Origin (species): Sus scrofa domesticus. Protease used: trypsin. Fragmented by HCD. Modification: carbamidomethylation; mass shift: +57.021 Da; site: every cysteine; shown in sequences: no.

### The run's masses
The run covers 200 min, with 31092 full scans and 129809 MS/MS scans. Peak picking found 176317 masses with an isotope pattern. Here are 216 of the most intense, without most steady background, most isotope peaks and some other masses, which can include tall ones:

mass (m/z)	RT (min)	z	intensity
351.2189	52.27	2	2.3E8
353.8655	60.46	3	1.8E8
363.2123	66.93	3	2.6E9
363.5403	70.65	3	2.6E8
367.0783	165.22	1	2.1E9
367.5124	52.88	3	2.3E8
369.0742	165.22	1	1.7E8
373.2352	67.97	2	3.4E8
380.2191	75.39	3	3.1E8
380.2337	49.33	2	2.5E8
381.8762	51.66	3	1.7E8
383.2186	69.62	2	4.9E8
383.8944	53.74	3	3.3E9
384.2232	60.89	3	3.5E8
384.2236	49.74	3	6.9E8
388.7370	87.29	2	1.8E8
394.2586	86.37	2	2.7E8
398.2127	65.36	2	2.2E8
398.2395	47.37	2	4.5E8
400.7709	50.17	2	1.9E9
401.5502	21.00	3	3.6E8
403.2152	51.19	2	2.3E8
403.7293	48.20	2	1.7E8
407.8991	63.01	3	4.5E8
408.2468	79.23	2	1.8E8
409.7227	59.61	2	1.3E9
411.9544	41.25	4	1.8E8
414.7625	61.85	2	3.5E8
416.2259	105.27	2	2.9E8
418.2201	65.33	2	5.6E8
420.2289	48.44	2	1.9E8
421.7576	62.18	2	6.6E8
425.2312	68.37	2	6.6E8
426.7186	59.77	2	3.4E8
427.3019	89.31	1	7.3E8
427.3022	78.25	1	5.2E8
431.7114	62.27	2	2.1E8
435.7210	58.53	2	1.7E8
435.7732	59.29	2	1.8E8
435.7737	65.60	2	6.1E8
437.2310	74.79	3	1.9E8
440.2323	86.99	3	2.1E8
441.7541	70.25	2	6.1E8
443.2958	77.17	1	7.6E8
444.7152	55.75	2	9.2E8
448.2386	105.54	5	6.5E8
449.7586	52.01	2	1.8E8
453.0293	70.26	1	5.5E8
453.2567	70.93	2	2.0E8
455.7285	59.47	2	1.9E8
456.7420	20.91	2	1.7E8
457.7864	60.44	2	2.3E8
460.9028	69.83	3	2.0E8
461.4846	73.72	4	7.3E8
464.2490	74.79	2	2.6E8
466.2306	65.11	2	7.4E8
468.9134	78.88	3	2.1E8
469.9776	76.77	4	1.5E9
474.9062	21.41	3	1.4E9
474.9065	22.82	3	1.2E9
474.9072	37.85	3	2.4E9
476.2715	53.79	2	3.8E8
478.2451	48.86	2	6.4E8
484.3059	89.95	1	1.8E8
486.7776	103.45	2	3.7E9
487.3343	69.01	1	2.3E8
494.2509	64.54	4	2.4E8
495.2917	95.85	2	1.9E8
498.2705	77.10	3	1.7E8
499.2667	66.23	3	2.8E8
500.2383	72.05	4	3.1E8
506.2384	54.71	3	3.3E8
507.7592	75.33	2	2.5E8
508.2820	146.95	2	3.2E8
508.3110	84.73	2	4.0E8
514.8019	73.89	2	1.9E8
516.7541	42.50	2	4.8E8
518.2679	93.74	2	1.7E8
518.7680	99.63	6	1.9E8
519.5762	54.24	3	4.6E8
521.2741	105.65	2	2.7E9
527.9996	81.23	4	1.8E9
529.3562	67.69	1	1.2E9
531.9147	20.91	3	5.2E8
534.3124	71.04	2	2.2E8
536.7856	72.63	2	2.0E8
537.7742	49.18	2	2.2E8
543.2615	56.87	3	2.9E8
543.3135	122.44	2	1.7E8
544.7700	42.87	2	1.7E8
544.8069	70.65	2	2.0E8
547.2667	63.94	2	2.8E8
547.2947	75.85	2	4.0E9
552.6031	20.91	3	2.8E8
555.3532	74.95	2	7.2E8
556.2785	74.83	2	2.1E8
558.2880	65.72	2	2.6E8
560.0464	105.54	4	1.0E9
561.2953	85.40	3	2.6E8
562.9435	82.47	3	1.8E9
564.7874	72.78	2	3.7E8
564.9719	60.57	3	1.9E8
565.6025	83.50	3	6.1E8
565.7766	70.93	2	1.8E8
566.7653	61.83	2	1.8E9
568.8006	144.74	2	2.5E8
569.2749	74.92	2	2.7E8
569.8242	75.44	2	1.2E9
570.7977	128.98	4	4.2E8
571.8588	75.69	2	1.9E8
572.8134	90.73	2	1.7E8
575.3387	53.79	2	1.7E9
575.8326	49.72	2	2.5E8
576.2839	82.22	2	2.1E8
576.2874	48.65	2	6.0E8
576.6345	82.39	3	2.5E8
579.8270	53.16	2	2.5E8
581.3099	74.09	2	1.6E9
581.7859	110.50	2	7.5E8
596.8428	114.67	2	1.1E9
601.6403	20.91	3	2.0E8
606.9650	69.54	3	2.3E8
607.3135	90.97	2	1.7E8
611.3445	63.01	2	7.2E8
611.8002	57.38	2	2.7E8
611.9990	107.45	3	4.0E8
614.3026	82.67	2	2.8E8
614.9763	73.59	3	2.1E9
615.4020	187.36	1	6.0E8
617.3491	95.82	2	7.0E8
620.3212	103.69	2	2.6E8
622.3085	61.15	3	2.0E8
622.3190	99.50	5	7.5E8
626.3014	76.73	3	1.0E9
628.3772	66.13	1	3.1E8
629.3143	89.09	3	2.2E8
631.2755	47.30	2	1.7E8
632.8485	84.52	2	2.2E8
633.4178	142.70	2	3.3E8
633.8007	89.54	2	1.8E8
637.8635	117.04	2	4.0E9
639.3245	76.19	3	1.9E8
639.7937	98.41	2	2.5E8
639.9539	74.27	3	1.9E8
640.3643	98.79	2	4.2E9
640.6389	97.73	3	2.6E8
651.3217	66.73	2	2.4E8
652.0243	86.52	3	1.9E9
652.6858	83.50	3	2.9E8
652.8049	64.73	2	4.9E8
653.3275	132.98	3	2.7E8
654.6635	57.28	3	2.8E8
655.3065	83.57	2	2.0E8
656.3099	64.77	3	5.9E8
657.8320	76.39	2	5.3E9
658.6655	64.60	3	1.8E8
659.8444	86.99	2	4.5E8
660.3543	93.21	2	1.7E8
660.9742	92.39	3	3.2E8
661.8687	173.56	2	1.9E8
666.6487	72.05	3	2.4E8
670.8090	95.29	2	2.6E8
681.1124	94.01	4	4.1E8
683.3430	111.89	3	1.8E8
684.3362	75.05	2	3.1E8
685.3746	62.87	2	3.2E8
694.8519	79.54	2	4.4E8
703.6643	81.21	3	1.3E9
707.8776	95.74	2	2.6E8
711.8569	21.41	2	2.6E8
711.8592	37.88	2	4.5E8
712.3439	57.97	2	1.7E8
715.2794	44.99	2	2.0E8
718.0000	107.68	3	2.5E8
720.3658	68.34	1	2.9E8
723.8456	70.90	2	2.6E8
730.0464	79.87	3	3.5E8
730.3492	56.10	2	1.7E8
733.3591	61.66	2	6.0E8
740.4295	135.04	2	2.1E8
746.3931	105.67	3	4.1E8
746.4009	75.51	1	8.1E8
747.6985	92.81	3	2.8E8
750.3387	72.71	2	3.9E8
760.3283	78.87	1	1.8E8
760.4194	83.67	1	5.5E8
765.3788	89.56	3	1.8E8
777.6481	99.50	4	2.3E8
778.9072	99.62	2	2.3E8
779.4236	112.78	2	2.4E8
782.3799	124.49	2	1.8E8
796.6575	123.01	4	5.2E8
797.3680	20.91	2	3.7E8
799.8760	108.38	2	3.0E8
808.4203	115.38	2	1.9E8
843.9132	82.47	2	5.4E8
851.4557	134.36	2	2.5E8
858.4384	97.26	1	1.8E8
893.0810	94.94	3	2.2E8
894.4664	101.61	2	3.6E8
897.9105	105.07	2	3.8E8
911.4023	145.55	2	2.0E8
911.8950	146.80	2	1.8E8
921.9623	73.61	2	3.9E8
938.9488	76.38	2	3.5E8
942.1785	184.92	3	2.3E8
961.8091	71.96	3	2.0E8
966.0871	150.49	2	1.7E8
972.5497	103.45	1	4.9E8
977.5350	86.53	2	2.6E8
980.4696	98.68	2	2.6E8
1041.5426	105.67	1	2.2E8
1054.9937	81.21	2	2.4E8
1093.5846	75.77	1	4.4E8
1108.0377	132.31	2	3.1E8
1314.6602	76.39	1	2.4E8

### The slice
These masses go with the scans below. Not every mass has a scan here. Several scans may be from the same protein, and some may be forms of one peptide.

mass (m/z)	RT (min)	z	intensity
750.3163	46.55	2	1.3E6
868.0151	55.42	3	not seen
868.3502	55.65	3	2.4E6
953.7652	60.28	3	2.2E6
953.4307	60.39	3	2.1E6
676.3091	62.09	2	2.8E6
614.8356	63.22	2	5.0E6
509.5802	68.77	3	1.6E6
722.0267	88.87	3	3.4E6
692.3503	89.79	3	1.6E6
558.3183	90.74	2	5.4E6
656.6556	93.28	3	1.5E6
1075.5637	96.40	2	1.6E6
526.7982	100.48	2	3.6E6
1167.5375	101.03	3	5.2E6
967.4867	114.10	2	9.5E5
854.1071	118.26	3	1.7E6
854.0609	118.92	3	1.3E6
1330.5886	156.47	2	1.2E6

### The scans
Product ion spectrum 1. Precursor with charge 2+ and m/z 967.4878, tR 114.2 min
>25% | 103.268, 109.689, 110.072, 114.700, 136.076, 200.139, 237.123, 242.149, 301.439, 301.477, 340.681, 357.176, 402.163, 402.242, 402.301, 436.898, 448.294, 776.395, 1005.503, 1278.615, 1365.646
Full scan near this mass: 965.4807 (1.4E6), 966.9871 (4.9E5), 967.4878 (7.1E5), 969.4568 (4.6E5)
Likeliest peptide: LQDLVSCITQGTDAAVSR
Est. probability: 90%
Labelled peaks:
242.149  b2+
357.176  b3+
402.163  internal QGTD
776.395  y8+
1005.503  y10+
1278.615  y12+
1365.646  y13+

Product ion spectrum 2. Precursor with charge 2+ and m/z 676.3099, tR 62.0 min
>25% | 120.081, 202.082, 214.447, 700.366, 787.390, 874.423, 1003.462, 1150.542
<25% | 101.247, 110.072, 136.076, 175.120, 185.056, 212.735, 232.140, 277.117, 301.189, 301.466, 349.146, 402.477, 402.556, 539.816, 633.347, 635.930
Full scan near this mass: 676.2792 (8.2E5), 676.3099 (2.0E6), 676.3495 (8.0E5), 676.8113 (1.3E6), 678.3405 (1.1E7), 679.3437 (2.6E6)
Likeliest peptide: SNFESSPEIEGR
Est. probability: 99%
Labelled peaks:
120.081  imm. F
175.120  y1+
185.056  b2-NH3+
202.082  b2+
232.140  y2+
277.117  internal FE
349.146  b3+
700.366  y6+
787.390  y7+
874.423  y8+
1003.462  y9+
1150.542  y10+

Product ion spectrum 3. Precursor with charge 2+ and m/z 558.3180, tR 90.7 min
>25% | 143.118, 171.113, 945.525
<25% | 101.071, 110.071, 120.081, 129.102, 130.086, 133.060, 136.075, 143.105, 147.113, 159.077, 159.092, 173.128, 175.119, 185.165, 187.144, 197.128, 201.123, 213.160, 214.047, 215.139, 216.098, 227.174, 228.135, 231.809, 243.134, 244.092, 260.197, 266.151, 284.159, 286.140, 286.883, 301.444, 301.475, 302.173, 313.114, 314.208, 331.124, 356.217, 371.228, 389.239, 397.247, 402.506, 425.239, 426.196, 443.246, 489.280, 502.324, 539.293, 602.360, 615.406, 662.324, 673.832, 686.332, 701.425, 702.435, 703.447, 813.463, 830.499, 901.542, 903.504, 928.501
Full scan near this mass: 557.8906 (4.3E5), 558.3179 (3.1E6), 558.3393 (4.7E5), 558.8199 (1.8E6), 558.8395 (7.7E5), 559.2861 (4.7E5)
Likeliest peptide: AVDQSLLELK
Est. probability: 99%
Labelled peaks:
101.071  imm. Q
129.102  y1-H2O+
130.086  y1-NH3+
143.118  a2+
147.113  y1+
171.113  b2+
173.128  internal SL-CO
201.123  internal SL
215.139  internal LE-CO
216.098  internal QS
227.174  internal LL
243.134  internal LE
244.092  internal DQ
260.197  y2+
286.140  b3+
313.114  internal DQS-H2O
314.208  internal SLL
331.124  internal DQS
356.217  internal LLE
371.228  y3-H2O+
389.239  y3+
443.246  internal SLLE
502.324  y4+
615.406  y5+
702.435  y6+
813.463  y7-NH3+
830.499  y7+
928.501  y8-NH3+
945.525  y8+

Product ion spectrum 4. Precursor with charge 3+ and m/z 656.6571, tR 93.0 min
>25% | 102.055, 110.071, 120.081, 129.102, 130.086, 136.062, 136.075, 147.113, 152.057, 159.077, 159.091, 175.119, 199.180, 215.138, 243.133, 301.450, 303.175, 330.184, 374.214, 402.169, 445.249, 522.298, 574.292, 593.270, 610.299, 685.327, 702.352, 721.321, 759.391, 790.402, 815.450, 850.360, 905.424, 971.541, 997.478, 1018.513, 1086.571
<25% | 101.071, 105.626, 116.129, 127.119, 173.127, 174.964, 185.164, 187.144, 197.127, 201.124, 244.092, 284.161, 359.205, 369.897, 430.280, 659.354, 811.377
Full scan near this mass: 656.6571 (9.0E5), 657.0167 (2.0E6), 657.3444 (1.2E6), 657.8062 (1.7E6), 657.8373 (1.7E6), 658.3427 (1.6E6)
Likeliest peptide: RYASDQEVLDMHSFLR selected as M+1
Est. probability: 99%
Labelled peaks:
101.071  imm. Q
102.055  imm. E
110.071  imm. H
120.081  imm. F
136.075  imm. Y
175.119  y1+
330.184  y5++
522.298  y4+
593.270  b5+
659.354  y5+
721.321  b6+
790.402  y6+
850.360  b7+
905.424  y7+
1018.513  y8+

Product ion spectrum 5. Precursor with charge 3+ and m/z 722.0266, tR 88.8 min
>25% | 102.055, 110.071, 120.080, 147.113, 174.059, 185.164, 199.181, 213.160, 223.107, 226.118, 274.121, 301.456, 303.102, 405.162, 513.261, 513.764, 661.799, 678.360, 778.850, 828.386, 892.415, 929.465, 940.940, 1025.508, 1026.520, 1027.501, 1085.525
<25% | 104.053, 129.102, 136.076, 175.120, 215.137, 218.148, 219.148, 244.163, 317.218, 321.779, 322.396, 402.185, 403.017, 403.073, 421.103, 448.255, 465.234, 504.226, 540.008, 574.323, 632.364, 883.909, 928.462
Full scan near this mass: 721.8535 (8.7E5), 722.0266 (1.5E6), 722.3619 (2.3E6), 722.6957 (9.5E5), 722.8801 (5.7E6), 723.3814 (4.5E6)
Likeliest peptide: VLAPQVSFGPEYASEEERR
Est. probability: 90%
Labelled peaks:
102.055  imm. E
120.080  imm. F
136.076  imm. Y
175.120  y1+
185.164  a2+
213.160  b2+
661.799  y11++
778.850  y13++
828.386  y14++
883.909  y15-NH3++
892.415  y15++
940.940  y16++

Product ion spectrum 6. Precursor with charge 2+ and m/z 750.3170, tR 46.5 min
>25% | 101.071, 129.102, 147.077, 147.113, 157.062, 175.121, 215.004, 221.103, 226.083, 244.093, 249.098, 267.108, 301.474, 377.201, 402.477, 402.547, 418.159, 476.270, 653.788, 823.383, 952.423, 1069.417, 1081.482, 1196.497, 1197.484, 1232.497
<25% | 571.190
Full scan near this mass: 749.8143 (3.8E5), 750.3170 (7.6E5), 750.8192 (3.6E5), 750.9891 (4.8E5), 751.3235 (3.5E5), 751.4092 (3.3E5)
Likeliest peptide: SSQDEESMEVTEK selected as M+1
Est. probability: 99%
Labelled peaks:
101.071  imm. Q
129.102  y1-H2O+
147.077  a2+
147.113  y1+
157.062  b2-H2O+
244.093  internal QD
377.201  y3+
418.159  b4+
476.270  y4+
653.788  y11-H2O++
823.383  y7+
952.423  y8+
1081.482  y9+
1196.497  y10+

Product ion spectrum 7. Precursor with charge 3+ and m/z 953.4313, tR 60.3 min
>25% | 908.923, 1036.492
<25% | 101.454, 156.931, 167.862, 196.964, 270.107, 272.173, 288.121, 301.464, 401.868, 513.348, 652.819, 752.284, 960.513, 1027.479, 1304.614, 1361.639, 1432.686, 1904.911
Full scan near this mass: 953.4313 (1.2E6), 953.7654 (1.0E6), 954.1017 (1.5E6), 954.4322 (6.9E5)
Likeliest peptide: GTEAGQGGEPGTPTGEAGPSCSSASDKLPR
Est. probability: 90%
Labelled peaks:
270.107  b3-H2O+
272.173  y2+
288.121  b3+
513.348  y4+
652.819  y12++
908.923  y18++
960.513  y9+
1027.479  y21-H2O++
1036.492  y21++
1304.614  y12+
1361.639  y13+
1432.686  y14+

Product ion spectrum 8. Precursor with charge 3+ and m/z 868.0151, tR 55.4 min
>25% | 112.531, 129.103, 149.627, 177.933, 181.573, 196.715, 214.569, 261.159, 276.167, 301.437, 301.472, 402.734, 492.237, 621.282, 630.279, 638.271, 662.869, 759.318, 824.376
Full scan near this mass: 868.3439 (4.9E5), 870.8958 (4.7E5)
Likeliest peptide: ESRQEEMNSQQDEEEMETDTR selected as M+1
Est. probability: 85%
Labelled peaks:
276.167  y2+
492.237  y4+
621.282  y5+
630.279  b5+
759.318  b6+

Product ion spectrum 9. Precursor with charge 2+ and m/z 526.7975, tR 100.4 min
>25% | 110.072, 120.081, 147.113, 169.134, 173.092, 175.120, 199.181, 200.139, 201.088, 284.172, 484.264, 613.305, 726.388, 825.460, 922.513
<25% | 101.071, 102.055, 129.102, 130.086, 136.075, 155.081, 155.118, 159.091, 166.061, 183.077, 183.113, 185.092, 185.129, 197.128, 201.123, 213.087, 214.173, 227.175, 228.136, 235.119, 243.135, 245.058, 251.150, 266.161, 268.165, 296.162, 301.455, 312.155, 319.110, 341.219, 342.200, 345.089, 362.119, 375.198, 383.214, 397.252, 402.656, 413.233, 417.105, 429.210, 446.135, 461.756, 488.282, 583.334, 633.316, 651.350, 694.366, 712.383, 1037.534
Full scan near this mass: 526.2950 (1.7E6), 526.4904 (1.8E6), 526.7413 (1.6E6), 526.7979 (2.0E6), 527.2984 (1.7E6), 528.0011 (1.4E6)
Likeliest peptide: NLLEWLHK
Est. probability: 99%
Labelled peaks:
102.055  imm. E
110.072  imm. H
129.102  y1-H2O+
130.086  y1-NH3+
147.113  y1+
159.091  imm. W
200.139  a2+
228.136  b2+
266.161  y2-H2O+
284.172  y2+
341.219  b3+
397.252  y3+
413.233  y6++
429.210  internal LEW
583.334  y4+
694.366  y5-H2O+
712.383  y5+
825.460  y6+

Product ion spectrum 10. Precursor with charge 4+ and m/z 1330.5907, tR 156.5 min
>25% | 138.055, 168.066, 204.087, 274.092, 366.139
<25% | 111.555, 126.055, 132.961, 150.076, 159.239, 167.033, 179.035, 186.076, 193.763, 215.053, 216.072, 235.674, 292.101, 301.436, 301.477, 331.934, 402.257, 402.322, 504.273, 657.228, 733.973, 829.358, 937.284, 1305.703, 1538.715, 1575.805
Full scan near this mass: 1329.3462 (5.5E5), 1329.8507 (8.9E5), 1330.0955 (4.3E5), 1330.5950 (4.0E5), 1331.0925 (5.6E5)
Likeliest peptide: no peptide assigned

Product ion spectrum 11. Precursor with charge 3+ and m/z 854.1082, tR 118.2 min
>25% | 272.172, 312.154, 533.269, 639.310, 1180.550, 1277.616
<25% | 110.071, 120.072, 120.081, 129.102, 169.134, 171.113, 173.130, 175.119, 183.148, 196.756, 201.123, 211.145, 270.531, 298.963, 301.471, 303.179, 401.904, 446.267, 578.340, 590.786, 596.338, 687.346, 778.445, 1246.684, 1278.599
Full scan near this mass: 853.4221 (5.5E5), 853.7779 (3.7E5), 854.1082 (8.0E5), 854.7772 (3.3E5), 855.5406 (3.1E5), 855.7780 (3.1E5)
Likeliest peptide: TPAALAALSLAGSGTPPTTANYPSSSR selected as M+1
Est. probability: 60%
Labelled peaks:
171.113  a2+
173.130  internal LS-CO
175.119  y1+
201.123  internal LS
533.269  y5+
590.786  y11++
596.338  b7+
639.310  y12++
778.445  b9-H2O+
1180.550  y11+
1277.616  y12+

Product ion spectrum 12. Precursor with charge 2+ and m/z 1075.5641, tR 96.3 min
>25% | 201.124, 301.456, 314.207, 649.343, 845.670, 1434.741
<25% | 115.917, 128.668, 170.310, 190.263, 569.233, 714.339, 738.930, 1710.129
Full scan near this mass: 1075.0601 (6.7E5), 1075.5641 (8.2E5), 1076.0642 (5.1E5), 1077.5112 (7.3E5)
Likeliest peptide: SLLAQTTPMTGAQSLSSGTVAK selected as M+1
Est. probability: 60%
Labelled peaks:
201.124  b2+
314.207  b3+
649.343  y7+
1434.741  y15+

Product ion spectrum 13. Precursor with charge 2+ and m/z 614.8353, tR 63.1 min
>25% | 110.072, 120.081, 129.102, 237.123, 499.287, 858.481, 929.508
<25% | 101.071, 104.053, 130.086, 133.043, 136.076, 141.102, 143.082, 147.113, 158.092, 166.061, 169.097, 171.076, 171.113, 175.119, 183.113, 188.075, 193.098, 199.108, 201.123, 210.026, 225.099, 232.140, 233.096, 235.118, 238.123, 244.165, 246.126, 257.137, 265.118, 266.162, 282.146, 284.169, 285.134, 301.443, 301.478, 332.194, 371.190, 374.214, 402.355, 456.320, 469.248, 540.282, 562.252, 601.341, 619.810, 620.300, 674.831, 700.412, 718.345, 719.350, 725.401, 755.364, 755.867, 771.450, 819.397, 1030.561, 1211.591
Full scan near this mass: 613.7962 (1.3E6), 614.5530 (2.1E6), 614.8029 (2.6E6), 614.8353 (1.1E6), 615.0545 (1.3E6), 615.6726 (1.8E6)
Likeliest peptide: TPTASAVNLAGAR
Est. probability: 99%
Labelled peaks:
158.092  y1-NH3+
171.113  a2+
175.119  y1+
199.108  b2+
282.146  b3-H2O+
371.190  b4+
374.214  y4+
601.341  y6+
700.412  y7+
771.450  y8+
858.481  y9+
929.508  y10+
1030.561  y11+

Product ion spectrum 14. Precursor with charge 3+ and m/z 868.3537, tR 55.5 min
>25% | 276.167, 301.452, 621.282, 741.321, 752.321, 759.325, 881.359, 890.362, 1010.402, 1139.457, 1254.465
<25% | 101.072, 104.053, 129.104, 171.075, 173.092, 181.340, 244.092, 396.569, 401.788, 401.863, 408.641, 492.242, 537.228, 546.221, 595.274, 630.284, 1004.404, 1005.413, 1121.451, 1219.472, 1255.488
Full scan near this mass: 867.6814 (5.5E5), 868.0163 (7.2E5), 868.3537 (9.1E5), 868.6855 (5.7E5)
Likeliest peptide: ESRQEEMNSQQDEEEMETDTR selected as M+2
Est. probability: 98%
Labelled peaks:
101.072  imm. Q
104.053  imm. M
244.092  internal QD
276.167  y2+
492.242  y4+
546.221  b9++
621.282  y5+
630.284  b5+
741.321  b6-H2O+
752.321  y6+
759.325  b6+
881.359  y7+
890.362  b7+
1004.404  b8+
1005.413  b8+ M+1
1010.402  y8+
1121.451  y9-H2O+
1139.457  y9+
1254.465  y10+

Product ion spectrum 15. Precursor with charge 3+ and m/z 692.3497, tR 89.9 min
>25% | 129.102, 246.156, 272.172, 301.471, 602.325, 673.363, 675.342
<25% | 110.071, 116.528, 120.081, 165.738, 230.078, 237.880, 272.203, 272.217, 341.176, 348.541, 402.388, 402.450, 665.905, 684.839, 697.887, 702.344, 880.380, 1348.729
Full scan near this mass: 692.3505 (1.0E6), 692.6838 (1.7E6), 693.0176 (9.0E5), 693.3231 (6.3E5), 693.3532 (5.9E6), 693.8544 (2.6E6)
Likeliest peptide: CDLPSRTVDTKQAQDLAR selected as M+1
Est. probability: 60%
Labelled peaks:
246.156  y2+
602.325  y5+
673.363  y6+

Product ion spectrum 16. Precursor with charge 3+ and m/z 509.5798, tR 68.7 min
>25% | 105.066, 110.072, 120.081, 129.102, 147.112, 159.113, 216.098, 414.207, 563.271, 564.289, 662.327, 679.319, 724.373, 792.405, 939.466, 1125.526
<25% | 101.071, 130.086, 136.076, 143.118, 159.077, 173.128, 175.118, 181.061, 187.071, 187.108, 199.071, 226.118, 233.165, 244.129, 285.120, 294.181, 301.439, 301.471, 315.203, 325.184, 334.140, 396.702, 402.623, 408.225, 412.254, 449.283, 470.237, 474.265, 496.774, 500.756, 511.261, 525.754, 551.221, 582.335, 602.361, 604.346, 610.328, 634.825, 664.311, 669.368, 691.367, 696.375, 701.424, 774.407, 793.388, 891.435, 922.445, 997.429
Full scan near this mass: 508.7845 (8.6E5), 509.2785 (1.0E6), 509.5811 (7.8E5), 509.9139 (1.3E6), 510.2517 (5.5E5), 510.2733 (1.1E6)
Likeliest peptide: SQSVGEFLDCTRK
Est. probability: 99%
Labelled peaks:
101.071  imm. Q
120.081  imm. F
129.102  y1-H2O+
130.086  y1-NH3+
147.112  y1+
199.071  b2-NH3+
216.098  b2+
226.118  internal SVG-H2O
244.129  internal SVG
285.120  b3-H2O+
334.140  internal GEF
396.702  y6++
470.237  y7++
525.754  y8-H2O++
563.271  y9++
564.289  y4+
679.319  y5+
792.405  y6+
922.445  y7-NH3+
939.466  y7+
1125.526  y9+

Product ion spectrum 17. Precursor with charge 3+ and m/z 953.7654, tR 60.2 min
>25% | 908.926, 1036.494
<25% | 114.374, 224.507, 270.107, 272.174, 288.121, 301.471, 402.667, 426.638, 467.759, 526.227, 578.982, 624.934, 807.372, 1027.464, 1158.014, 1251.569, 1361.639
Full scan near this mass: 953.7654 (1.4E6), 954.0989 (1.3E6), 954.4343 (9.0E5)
Likeliest peptide: GTEAGQGGEPGTPTGEAGPSCSSASDKLPR selected as M+1
Est. probability: 60%
Labelled peaks:
270.107  b3-H2O+
272.174  y2+
288.121  b3+
526.227  b6-H2O+
908.926  y18++
1027.464  y21-H2O++
1036.494  y21++
1158.014  y24++
1361.639  y13+

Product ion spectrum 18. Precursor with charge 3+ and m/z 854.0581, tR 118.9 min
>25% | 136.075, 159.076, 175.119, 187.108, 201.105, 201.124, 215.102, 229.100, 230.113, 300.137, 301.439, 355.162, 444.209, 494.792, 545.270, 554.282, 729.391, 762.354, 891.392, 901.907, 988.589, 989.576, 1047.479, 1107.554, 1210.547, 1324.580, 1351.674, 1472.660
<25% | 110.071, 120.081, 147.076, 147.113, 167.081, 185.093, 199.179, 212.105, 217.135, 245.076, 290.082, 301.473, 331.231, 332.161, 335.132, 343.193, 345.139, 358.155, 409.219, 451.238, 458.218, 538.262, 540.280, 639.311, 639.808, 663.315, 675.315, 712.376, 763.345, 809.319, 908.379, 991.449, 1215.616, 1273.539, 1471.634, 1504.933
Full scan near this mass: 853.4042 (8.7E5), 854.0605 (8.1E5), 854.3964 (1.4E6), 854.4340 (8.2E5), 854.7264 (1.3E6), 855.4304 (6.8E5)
Likeliest peptide: DVTGALSNPSFFNYGVESHEAYR
Est. probability: 99%
Labelled peaks:
110.071  imm. H
120.081  imm. F
136.075  imm. Y
175.119  y1+
187.108  a2+
212.105  internal TGA-H2O
215.102  b2+
230.113  internal TGA
332.161  internal PSF
335.132  internal NYG
355.162  b4-H2O+
409.219  y3+
444.209  b5+
538.262  y4+
675.315  y5+
762.354  y6+
891.392  y7+
901.907  y15++
1047.479  y9+
1210.547  y10+
1324.580  y11+

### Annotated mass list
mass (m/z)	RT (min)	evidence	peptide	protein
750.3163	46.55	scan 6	SSQDEESMEVTEK selected as M+1	SRRM2
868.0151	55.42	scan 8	ESRQEEMNSQQDEEEMETDTR selected as M+1	Splicing factor 3B subunit 2 (A0A480YNV9)
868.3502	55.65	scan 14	ESRQEEMNSQQDEEEMETDTR selected as M+2	Splicing factor 3B subunit 2 (A0A480YNV9)
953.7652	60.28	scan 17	GTEAGQGGEPGTPTGEAGPSCSSASDKLPR selected as M+1 (uncertain)	PPM1G, if the peptide is right
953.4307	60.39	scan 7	GTEAGQGGEPGTPTGEAGPSCSSASDKLPR	PPM1G
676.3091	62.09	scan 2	SNFESSPEIEGR	SRRM2
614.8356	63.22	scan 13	TPTASAVNLAGAR	SRRM2
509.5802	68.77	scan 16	SQSVGEFLDCTRK	PML
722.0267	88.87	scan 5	VLAPQVSFGPEYASEEERR	Ribosyldihydronicotinamide dehydrogenase [quinone] (A0A8D1NHF7)
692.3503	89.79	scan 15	CDLPSRTVDTKQAQDLAR selected as M+1 (uncertain)	KRAS, if the peptide is right
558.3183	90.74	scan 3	AVDQSLLELK	ACP6
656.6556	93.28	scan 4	RYASDQEVLDMHSFLR selected as M+1	PML
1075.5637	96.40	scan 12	SLLAQTTPMTGAQSLSSGTVAK selected as M+1 (uncertain)	SRRM2, if the peptide is right
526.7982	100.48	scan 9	NLLEWLHK	Carboxymethylenebutenolidase homolog (A0A8D1QRX3)
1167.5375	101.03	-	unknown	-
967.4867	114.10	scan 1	LQDLVSCITQGTDAAVSR	PML
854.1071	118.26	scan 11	TPAALAALSLAGSGTPPTTANYPSSSR selected as M+1 (uncertain)	SRRM2, if the peptide is right
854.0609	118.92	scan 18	DVTGALSNPSFFNYGVESHEAYR	Ribosyldihydronicotinamide dehydrogenase [quinone] (A0A8D1NHF7)
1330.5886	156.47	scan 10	unknown	-

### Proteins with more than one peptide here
- Scans 1, 4 and 16: 3 peptides of Protein PML (PML, A0A8D1QXE1). These scans cover residues 212-224, 379-394 and 424-441 of its 915 residues.
- Scans 2, 6 and 13: 3 peptides of Spt5 C-terminal domain-containing protein (SRRM2, A0A8D1WX08). These scans cover residues 1177-1189, 1211-1222 and 2225-2237 of its 2804 residues. Scans 11 and 12 may belong here too.
- Scans 5 and 18: 2 peptides of Ribosyldihydronicotinamide dehydrogenase [quinone] (A0A8D1NHF7). These scans cover residues 55-77 and 184-202 of its 231 residues.